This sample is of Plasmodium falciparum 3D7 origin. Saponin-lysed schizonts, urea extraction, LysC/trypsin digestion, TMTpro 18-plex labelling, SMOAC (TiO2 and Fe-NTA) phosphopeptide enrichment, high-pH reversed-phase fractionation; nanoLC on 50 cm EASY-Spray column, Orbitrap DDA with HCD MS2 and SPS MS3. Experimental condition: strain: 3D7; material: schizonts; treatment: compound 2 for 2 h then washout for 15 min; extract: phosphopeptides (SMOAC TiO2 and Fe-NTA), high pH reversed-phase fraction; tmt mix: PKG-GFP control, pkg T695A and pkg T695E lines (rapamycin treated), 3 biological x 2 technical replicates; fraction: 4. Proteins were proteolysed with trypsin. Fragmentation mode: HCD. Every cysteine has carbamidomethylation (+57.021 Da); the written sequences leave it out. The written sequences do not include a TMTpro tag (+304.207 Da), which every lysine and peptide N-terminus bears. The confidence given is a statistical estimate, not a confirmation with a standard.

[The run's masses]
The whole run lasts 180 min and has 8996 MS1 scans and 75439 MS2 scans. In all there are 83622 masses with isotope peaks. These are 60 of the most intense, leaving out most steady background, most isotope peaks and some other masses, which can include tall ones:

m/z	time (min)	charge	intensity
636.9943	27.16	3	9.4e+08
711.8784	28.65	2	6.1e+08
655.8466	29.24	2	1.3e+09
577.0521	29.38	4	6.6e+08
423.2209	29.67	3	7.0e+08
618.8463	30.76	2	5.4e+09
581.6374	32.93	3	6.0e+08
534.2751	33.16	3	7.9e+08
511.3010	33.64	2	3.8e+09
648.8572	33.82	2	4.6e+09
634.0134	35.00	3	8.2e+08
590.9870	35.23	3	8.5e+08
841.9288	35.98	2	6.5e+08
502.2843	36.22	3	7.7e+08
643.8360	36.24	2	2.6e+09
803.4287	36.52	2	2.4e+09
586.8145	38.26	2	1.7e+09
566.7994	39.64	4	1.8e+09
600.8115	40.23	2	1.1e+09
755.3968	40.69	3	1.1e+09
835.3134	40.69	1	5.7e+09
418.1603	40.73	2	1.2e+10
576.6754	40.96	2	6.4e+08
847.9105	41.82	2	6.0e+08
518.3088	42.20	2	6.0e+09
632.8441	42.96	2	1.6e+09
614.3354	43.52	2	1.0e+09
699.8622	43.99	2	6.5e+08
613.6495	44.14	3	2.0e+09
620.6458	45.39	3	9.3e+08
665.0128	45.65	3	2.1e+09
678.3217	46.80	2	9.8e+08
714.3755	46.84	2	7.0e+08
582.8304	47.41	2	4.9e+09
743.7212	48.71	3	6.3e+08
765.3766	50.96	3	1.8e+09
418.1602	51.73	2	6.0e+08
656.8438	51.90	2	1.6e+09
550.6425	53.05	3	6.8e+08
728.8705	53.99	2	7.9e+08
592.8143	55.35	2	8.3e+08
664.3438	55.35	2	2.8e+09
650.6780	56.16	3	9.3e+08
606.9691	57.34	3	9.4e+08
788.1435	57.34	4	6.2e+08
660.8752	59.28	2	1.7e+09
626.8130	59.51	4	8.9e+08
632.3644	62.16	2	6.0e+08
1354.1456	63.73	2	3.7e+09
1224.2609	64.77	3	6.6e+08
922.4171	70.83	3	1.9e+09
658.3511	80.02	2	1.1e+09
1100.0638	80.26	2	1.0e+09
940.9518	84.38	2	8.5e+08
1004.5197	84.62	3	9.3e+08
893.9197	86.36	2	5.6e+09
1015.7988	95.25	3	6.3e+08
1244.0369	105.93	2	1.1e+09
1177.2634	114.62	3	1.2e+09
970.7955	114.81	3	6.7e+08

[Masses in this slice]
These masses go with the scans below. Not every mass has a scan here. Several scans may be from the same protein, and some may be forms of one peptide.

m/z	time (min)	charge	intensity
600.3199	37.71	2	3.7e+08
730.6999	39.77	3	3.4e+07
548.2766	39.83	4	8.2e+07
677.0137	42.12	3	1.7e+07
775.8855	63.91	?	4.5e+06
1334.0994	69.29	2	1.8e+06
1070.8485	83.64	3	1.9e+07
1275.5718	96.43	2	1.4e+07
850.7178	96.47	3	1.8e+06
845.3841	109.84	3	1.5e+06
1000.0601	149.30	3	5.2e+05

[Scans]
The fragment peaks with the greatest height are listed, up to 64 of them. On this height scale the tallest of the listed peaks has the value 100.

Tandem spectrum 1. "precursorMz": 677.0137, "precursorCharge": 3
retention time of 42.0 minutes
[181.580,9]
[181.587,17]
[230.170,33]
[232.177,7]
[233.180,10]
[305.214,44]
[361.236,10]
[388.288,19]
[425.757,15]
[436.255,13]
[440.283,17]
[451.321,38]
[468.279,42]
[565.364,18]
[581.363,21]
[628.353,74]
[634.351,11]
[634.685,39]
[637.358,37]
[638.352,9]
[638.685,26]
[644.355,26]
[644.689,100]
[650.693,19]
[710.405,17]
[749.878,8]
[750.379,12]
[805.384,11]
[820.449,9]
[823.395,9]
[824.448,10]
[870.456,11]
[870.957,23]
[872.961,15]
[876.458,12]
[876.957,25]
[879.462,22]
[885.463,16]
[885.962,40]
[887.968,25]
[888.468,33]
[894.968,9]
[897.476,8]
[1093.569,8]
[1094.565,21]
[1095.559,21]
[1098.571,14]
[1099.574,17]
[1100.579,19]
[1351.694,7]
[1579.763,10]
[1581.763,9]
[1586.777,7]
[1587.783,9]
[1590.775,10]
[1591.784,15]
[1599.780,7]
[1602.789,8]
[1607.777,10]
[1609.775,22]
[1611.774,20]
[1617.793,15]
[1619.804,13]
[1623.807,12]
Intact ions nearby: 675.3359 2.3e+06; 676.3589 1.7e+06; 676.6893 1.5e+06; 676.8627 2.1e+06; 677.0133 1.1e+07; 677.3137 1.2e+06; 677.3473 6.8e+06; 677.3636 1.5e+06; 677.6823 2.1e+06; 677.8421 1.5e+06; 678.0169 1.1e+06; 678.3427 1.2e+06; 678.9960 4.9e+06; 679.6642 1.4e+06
Proposed peptides:
#1 YIENTSS(ph)ERNK [possible]
#2 YIENTS(ph)SERNK [unlikely]
#3 YIENT(ph)SSERNK [unlikely]
Source protein: Tyrosine kinase-like protein (PF3D7_1349300, Q8IDK6)
Ion assignments for the leading candidate: cleaved tag at 305.214 | y3(2+) at 361.236 | y4(2+) at 425.757 | a1 at 440.283 | y1 at 451.321 | b1 at 468.279 | y2 at 565.364 | b2 at 581.363 | prec-H3PO4(3+) at 644.355 | b3 at 710.405 | b4 at 824.448

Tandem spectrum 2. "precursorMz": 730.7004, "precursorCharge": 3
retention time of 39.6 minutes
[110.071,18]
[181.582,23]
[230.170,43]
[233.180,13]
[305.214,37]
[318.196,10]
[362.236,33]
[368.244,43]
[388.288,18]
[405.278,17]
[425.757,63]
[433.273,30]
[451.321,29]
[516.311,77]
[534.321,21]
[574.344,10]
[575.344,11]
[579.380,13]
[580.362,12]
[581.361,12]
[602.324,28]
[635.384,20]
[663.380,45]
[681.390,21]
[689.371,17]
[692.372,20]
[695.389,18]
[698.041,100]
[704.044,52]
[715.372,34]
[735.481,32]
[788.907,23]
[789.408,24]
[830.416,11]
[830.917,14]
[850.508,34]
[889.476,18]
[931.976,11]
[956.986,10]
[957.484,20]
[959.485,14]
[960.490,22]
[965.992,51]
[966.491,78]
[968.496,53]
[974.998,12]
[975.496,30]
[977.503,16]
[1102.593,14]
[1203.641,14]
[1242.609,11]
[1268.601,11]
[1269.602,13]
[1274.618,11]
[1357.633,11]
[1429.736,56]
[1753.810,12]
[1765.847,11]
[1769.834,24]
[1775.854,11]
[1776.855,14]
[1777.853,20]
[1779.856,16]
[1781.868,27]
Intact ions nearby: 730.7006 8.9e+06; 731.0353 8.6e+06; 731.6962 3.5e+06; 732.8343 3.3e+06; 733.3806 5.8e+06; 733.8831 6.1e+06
Proposed peptides:
#1 GAT(ph)FPETHDDRQK [confident]
Source protein: Tyrosine kinase-like protein (PF3D7_1349300, Q8IDK6)
Ion assignments: H immonium at 110.071 | cleaved tag at 305.214 | b1 at 362.236 | y3(2+) at 368.244 | a2 at 405.278 | y4(2+) at 425.757 | b2 at 433.273 | y1 at 451.321 | b3-H3PO4 at 516.311 | y2 at 579.380 | y7(2+) at 602.324 | b4-H3PO4 at 663.380 | prec-H3PO4(3+) at 698.041 | y9(2+) at 715.372 | y3 at 735.481 | y10(2+) at 788.907 | y10(2+)+i at 789.408 | y4 at 850.508 | b6-H3PO4 at 889.476 | y6 at 1102.593 | y7 at 1203.641 | b9-H3PO4 at 1242.609 | b10-H3PO4 at 1357.633 | y9 at 1429.736

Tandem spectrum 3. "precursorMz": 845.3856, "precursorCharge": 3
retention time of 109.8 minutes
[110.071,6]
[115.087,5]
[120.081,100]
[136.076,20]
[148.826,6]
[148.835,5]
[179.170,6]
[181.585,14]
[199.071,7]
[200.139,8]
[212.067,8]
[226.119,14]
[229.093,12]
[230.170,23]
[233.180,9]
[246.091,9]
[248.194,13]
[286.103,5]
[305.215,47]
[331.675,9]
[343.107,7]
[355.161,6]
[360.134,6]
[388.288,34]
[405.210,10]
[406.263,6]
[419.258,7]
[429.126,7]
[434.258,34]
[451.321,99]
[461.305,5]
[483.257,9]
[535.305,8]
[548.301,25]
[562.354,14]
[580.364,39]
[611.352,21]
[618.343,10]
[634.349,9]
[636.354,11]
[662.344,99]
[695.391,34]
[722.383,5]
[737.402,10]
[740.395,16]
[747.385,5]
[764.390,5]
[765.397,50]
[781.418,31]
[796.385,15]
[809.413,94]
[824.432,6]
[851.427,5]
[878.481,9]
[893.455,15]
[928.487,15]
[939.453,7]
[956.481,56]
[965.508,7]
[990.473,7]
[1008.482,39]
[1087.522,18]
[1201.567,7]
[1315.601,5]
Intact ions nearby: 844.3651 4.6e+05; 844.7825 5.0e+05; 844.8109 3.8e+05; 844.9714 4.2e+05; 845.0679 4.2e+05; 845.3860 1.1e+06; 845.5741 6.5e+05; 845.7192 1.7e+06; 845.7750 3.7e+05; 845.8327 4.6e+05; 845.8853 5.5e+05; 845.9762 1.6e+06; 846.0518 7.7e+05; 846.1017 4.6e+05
Proposed peptides:
#1 ENNFFMNNLDS(ph)EDEK [confident]
Source protein: CWC16 domain-containing protein, putative (PF3D7_1015100, Q8IJP4)
Ion assignments: F immonium at 120.081 | internal NN at 229.093 | internal MN at 246.091 | cleaved tag at 305.215 | internal MNN at 360.134 | a1 at 406.263 | b1 at 434.258 | y1 at 451.321 | b2 at 548.301 | y2-H2O at 562.354 | y2 at 580.364 | a3 at 634.349 | b3 at 662.344 | y3 at 695.391 | a4 at 781.418 | b4 at 809.413 | y4 at 824.432 | y5-H3PO4 at 893.455 | a5 at 928.487 | b5-NH3 at 939.453 | b5 at 956.481 | y6-H3PO4 at 1008.482 | b6 at 1087.522 | b7 at 1201.567 | b8 at 1315.601

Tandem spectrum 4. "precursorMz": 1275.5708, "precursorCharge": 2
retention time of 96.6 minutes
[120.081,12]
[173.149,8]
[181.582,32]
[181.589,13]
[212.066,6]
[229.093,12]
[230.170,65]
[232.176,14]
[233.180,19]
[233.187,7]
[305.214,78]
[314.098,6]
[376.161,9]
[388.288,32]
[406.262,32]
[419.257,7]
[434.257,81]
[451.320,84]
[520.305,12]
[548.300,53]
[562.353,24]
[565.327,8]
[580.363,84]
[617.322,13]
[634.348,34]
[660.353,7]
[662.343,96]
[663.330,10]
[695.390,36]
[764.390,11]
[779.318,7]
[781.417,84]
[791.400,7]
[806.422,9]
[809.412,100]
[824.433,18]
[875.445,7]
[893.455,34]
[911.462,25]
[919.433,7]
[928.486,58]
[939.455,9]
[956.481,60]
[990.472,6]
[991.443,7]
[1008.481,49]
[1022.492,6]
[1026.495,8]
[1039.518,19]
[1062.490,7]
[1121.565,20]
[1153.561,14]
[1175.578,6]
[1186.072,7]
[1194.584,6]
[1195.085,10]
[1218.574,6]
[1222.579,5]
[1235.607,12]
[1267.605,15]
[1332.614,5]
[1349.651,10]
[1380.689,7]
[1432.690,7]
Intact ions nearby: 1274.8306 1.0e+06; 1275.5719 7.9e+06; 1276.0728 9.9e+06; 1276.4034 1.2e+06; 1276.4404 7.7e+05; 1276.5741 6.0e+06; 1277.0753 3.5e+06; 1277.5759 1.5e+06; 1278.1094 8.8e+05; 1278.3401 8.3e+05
Against scan 3, the neutral mass is about 15.99 Da heavier. The peaks in common include scan 3's b2, b3, b4, b5, y1, y2, y3 and y4.
Proposed peptides:
#1 ENNFFM(ox)NNLDS(ph)EDEK [confident]
Source protein: CWC16 domain-containing protein, putative (PF3D7_1015100, Q8IJP4)
Ion assignments: F immonium at 120.081 | internal NN at 229.093 | cleaved tag at 305.214 | internal NNF at 376.161 | a1 at 406.262 | b1 at 434.257 | y1 at 451.320 | a2 at 520.305 | b2 at 548.300 | y2-H2O at 562.353 | y2 at 580.363 | a3 at 634.348 | b3 at 662.343 | y3 at 695.390 | a4 at 781.417 | b4-H2O at 791.400 | y4-H2O at 806.422 | b4 at 809.412 | y4 at 824.433 | y5-H3PO4 at 893.455 | a5 at 928.486 | b5-NH3 at 939.455 | b5 at 956.481 | y6-H3PO4 at 1008.481 | b6-CH4SO at 1039.518 | y7-H3PO4 at 1121.565 | b7-CH4SO at 1153.561 | y8-H3PO4 at 1235.607 | b8-CH4SO at 1267.605 | y9-H3PO4 at 1349.651 | b9-CH4SO at 1380.689

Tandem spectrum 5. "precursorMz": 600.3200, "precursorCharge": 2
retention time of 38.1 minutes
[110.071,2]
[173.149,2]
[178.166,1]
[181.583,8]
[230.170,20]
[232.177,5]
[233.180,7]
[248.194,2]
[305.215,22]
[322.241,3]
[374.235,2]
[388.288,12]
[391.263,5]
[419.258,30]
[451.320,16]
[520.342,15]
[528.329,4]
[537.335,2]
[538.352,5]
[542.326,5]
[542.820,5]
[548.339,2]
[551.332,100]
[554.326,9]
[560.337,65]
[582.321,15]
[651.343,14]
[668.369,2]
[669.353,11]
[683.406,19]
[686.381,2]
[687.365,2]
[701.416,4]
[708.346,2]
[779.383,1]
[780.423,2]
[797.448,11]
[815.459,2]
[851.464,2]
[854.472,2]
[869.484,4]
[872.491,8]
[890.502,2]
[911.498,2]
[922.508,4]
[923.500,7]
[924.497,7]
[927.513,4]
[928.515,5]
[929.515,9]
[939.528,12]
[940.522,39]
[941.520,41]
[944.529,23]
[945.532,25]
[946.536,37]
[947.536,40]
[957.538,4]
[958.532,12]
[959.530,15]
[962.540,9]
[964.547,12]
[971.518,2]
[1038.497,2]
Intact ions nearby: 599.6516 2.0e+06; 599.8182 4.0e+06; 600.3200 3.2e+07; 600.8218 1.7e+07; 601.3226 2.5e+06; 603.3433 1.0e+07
Proposed peptides: no confident match

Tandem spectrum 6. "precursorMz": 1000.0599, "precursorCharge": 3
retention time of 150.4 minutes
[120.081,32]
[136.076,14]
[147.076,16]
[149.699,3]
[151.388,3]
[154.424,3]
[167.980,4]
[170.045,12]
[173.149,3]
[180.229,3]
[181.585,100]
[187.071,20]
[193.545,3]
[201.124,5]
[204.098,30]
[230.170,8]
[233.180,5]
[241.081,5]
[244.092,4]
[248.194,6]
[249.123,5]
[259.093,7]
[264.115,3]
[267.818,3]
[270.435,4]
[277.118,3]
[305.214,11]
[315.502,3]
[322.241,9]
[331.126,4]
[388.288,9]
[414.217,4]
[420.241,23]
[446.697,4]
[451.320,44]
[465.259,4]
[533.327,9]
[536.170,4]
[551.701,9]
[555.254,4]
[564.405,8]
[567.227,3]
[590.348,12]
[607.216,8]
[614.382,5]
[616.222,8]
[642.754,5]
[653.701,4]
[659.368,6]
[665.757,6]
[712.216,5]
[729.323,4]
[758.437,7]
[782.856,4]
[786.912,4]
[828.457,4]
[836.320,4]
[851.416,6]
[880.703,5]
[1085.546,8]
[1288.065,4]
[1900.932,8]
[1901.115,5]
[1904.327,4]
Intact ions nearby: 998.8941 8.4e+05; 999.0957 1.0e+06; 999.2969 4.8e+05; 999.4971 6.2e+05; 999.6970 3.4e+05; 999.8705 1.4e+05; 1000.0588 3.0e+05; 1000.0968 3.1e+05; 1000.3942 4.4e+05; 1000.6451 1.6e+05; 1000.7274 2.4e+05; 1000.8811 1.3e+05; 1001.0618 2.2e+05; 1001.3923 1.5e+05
Proposed peptides: unassigned

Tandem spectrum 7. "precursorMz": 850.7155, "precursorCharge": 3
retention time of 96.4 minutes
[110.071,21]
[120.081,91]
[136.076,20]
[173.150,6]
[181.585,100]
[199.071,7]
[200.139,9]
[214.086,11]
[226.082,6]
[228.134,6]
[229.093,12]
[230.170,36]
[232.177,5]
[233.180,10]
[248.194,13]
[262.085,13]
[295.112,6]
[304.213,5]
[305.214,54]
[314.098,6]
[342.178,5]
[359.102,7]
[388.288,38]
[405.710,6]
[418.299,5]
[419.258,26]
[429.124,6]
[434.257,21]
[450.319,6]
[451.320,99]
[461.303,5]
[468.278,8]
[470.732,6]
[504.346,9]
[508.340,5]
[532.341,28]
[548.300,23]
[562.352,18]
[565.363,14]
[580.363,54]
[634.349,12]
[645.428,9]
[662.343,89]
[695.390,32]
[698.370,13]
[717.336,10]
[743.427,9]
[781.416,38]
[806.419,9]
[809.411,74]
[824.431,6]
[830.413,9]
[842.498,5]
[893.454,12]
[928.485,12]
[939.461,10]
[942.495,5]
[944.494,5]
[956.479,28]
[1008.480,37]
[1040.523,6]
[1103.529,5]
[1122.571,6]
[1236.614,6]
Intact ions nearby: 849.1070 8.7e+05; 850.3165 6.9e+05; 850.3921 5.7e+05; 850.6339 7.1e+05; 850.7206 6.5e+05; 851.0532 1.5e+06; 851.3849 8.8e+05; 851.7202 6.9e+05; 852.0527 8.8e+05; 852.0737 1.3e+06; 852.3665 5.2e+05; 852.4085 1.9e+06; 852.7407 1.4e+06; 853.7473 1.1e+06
The same neutral mass as scan 4, in a different charge state and at about the same time. Recurring here: that scan's b2, b3, b4, b5, y1, y2, y3 and y4.
Proposed peptides:
#1 ENNFFM(ox)NNLDS(ph)EDEK [confident]
Source protein: CWC16 domain-containing protein, putative (PF3D7_1015100, Q8IJP4)
Ion assignments: F immonium at 120.081 | internal NL-CO at 200.139 | internal NL at 228.134 | internal NN at 229.093 | internal M(ox)N at 262.085 | internal FM(ox) at 295.112 | cleaved tag at 305.214 | internal NNL at 342.178 | b1 at 434.257 | y1 at 451.320 | b2 at 548.300 | y2-H2O at 562.352 | y2 at 580.363 | a3 at 634.349 | b3 at 662.343 | y3 at 695.390 | a4 at 781.416 | y4-H2O at 806.419 | b4 at 809.411 | y4 at 824.431 | y5-H3PO4 at 893.454 | a5 at 928.485 | b5-NH3 at 939.461 | b5 at 956.479 | y6-H3PO4 at 1008.480

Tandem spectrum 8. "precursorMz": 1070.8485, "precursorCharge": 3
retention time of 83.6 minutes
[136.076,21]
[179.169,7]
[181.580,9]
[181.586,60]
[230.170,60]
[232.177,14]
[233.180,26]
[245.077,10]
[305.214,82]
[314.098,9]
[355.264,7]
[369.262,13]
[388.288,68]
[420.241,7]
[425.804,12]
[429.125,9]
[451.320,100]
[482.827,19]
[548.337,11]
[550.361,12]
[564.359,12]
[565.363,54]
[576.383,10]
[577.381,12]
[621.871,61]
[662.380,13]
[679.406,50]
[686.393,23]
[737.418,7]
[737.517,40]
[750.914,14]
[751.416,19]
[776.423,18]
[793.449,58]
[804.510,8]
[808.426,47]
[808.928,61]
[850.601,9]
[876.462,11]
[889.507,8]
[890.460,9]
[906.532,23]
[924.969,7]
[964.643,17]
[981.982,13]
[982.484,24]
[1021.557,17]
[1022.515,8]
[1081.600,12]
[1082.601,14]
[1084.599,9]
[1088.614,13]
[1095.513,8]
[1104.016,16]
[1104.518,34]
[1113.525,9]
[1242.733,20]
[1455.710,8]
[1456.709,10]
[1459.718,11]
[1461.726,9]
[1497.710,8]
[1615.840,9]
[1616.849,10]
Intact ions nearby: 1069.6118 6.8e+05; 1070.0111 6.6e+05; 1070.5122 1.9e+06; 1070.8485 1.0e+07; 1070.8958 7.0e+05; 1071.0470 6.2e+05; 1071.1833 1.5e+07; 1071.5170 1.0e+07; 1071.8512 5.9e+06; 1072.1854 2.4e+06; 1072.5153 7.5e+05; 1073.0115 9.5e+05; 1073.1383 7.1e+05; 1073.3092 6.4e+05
Proposed peptides:
#1 KLNYDEEDYS(ph)DEDINNNK [confident]
Source protein: U3 small nucleolar RNA-interacting protein 2, putative (PF3D7_1226700, Q8I5F1)
Ion assignments: Y immonium at 136.076 | internal DE at 245.077 | cleaved tag at 305.214 | b1(2+) at 369.262 | b2(2+) at 425.804 | y1 at 451.320 | b3(2+) at 482.827 | y2-NH3 at 548.337 | b4(2+) at 564.359 | y2 at 565.363 | b5(2+) at 621.871 | y3-NH3 at 662.380 | y3 at 679.406 | b6(2+) at 686.393 | b1 at 737.517 | b7(2+) at 750.914 | b7(2+)+i at 751.416 | y4-NH3 at 776.423 | y4 at 793.449 | b8(2+) at 808.426 | b8(2+)+i at 808.928 | b2 at 850.601 | y5-NH3 at 889.507 | y5 at 906.532 | b3 at 964.643 | b11-H3PO4(2+) at 981.982 | b11-H3PO4(2+)+i at 982.484 | y6 at 1021.557 | b13-H3PO4(2+) at 1104.016 | b13-H3PO4(2+)+i at 1104.518 | b5 at 1242.733 | y10-H3PO4 at 1497.710 | b8 at 1615.840 | b8+i at 1616.849

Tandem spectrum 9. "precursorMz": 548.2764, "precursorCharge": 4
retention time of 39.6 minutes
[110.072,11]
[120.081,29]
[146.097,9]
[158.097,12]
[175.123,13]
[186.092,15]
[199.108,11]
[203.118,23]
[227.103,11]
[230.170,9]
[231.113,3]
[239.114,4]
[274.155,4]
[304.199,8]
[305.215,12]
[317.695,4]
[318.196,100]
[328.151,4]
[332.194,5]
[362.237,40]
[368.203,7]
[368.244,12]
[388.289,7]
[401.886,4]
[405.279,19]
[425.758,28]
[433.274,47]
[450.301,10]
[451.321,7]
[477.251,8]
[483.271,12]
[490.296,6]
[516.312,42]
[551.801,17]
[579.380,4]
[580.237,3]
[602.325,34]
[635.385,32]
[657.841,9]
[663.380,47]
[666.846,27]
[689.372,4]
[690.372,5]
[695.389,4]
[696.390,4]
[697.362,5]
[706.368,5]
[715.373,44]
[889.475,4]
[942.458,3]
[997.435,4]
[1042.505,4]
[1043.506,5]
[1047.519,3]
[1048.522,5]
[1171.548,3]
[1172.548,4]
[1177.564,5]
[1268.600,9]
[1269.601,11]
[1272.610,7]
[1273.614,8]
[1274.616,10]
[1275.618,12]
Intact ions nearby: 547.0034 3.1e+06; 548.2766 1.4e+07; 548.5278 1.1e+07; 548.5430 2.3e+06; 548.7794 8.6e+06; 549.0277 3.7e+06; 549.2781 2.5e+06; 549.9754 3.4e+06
The same neutral mass as scan 2, at another charge and at about the same time. Shared peaks include that scan's b1, b2, y1, y2, y3(2+), y4(2+), y7(2+) and y9(2+).
Proposed peptides:
#1 GAT(ph)FPETHDDRQK [confident]
Source protein: Tyrosine kinase-like protein (PF3D7_1349300, Q8IDK6)
Ion assignments: H immonium at 110.072 | F immonium at 120.081 | internal PE-CO at 199.108 | internal PE at 227.103 | internal TH at 239.114 | cleaved tag at 305.215 | internal PET at 328.151 | b1 at 362.237 | y6(3+) at 368.203 | y3(2+) at 368.244 | y7(3+) at 401.886 | a2 at 405.279 | y4(2+) at 425.758 | b2 at 433.274 | y1 at 451.321 | y9(3+) at 477.251 | y5(2+) at 483.271 | b3-H3PO4 at 516.312 | y6(2+) at 551.801 | y2 at 579.380 | internal PETHD at 580.237 | y7(2+) at 602.325 | y8-H2O(2+) at 657.841 | b4-H3PO4 at 663.380 | y8(2+) at 666.846 | y9-H2O(2+) at 706.368 | y9(2+) at 715.373 | b6-H3PO4 at 889.475

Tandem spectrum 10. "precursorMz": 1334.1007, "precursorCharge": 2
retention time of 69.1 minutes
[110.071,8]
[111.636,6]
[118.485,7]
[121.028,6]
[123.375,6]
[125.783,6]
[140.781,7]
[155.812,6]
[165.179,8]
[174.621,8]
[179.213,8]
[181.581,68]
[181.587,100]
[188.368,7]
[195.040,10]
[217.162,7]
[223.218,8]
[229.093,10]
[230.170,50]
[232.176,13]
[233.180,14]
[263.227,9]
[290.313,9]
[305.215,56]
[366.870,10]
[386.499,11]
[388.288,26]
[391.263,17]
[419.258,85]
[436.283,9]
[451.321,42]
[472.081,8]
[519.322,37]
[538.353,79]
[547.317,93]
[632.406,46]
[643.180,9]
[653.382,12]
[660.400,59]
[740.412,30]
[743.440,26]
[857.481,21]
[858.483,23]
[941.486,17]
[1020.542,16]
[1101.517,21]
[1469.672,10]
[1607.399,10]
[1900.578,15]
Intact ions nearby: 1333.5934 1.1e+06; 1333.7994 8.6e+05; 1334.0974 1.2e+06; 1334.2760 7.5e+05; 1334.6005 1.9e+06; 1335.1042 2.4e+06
Proposed peptides:
#1 NQIM(ox)NYS(ph)SDICSNSDSK [possible]
#2 NQIM(ox)NYSS(ph)DICSNSDSK [possible]
#3 NQIM(ox)NY(ph)SSDICSNSDSK [unlikely]
Source protein: Tyrosine kinase-like protein (PF3D7_1349300, Q8IDK6)
Ion assignments for the leading candidate: cleaved tag at 305.215 | a1 at 391.263 | b1 at 419.258 | y1 at 451.321 | a2 at 519.322 | y2 at 538.353 | b2 at 547.317 | a3 at 632.406 | y3 at 653.382 | b3 at 660.400 | y4 at 740.412 | b4-CH4SO at 743.440 | b5-CH4SO at 857.481 | b5-CH4SO+i at 858.483 | y6 at 941.486 | b6-CH4SO at 1020.542 | y7 at 1101.517

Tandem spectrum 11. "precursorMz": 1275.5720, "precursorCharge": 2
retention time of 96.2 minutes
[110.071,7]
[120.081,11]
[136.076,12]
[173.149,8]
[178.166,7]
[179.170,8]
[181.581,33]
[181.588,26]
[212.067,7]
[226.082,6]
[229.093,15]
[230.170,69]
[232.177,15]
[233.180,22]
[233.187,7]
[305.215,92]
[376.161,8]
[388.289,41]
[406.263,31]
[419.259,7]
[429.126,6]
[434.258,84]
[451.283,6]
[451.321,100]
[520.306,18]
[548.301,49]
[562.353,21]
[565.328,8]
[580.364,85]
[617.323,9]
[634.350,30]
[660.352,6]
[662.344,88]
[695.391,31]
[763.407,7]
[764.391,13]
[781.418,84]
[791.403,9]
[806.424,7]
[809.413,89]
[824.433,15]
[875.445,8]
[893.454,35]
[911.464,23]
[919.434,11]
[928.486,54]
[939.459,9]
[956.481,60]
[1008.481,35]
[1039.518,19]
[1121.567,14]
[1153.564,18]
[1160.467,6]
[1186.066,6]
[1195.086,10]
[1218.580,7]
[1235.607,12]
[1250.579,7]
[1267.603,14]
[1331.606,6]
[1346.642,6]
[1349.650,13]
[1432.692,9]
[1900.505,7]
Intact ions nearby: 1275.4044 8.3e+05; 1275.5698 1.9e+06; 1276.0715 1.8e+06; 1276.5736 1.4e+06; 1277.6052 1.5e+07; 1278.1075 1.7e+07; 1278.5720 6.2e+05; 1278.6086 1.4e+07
The same precursor as scan 4 and at about the same time. Shared peaks include scan 4's b2, b3, b4, b5, y1, y2, y3 and y4.
Proposed peptides:
#1 ENNFFM(ox)NNLDS(ph)EDEK [confident]
Source protein: CWC16 domain-containing protein, putative (PF3D7_1015100, Q8IJP4)
Ion assignments: F immonium at 120.081 | internal NN at 229.093 | cleaved tag at 305.215 | internal NNF at 376.161 | a1 at 406.263 | b1 at 434.258 | y1 at 451.321 | a2 at 520.306 | b2 at 548.301 | y2-H2O at 562.353 | y2 at 580.364 | a3 at 634.350 | b3 at 662.344 | y3 at 695.391 | a4 at 781.418 | b4-H2O at 791.403 | y4-H2O at 806.424 | b4 at 809.413 | y4 at 824.433 | y5-H3PO4 at 893.454 | a5 at 928.486 | b5-NH3 at 939.459 | b5 at 956.481 | y6-H3PO4 at 1008.481 | b6-CH4SO at 1039.518 | y7-H3PO4 at 1121.567 | b7-CH4SO at 1153.564 | y8-H3PO4 at 1235.607 | b8-CH4SO at 1267.603 | b8 at 1331.606 | y9-H3PO4 at 1349.650

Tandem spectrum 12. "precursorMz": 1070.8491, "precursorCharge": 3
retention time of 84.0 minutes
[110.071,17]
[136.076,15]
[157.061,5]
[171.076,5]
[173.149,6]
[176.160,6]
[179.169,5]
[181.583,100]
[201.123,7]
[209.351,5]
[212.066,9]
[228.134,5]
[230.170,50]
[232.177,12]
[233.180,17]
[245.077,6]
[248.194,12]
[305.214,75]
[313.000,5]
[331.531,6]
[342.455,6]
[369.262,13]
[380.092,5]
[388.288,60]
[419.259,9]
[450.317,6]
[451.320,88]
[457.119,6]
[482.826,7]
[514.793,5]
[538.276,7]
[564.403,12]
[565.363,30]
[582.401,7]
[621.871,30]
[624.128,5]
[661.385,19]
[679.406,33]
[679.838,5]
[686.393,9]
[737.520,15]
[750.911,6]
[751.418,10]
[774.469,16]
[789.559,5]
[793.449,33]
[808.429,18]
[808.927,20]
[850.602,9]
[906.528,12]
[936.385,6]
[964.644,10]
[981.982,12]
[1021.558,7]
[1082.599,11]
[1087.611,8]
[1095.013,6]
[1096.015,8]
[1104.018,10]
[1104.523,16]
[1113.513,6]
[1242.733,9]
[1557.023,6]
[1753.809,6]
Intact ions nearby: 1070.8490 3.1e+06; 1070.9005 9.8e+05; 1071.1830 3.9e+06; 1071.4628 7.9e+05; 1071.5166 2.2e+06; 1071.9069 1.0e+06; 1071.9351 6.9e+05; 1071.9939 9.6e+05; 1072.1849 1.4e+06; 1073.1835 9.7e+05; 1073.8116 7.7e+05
Same precursor as scan 8 and at about the same time. The peaks in common include that scan's b7(2+), b8(2+), y1, y2, y3, y4, y5 and y6.
Proposed peptides:
#1 KLNYDEEDYS(ph)DEDINNNK [confident]
Source protein: U3 small nucleolar RNA-interacting protein 2, putative (PF3D7_1226700, Q8I5F1)
Ion assignments: Y immonium at 136.076 | cleaved tag at 305.214 | b1(2+) at 369.262 | y1 at 451.320 | b3(2+) at 482.826 | y2 at 565.363 | b5(2+) at 621.871 | y3 at 679.406 | b6(2+) at 686.393 | b1 at 737.520 | b7(2+) at 750.911 | b7(2+)+i at 751.418 | y4 at 793.449 | b8(2+) at 808.429 | b8(2+)+i at 808.927 | b2 at 850.602 | y5 at 906.528 | b3 at 964.644 | b11-H3PO4(2+) at 981.982 | y6 at 1021.558 | b13-H3PO4(2+) at 1104.018 | b13-H3PO4(2+)+i at 1104.523 | b5 at 1242.733

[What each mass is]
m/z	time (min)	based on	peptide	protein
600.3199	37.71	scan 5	unassigned	-
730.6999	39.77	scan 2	GAT(ph)FPETHDDRQK	Tyrosine kinase-like protein (Q8IDK6)
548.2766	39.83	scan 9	GAT(ph)FPETHDDRQK	Tyrosine kinase-like protein (Q8IDK6)
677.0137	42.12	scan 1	YIENTSS(ph)ERNK (site uncertain)	Tyrosine kinase-like protein (Q8IDK6)
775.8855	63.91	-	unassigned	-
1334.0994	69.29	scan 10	NQIM(ox)NYS(ph)SDICSNSDSK (site uncertain)	Tyrosine kinase-like protein (Q8IDK6)
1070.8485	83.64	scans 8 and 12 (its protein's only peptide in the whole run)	KLNYDEEDYS(ph)DEDINNNK	U3 small nucleolar RNA-interacting protein 2, putative (Q8I5F1) (rests on one peptide)
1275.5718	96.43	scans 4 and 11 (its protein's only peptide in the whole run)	ENNFFM(ox)NNLDS(ph)EDEK	CWC16 domain-containing protein, putative (Q8IJP4) (rests on one peptide)
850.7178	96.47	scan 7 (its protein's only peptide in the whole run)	ENNFFM(ox)NNLDS(ph)EDEK	CWC16 domain-containing protein, putative (Q8IJP4) (rests on one peptide)
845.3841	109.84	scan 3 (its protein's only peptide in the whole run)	ENNFFMNNLDS(ph)EDEK	CWC16 domain-containing protein, putative (Q8IJP4) (rests on one peptide)
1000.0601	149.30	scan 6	unassigned	-

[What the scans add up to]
- Scans 1, 2, 9 and 10: 3 peptides of Tyrosine kinase-like protein (PF3D7_1349300, Q8IDK6). These scans cover residues 332-348, 438-448 and 1266-1278 of its 1807 residues.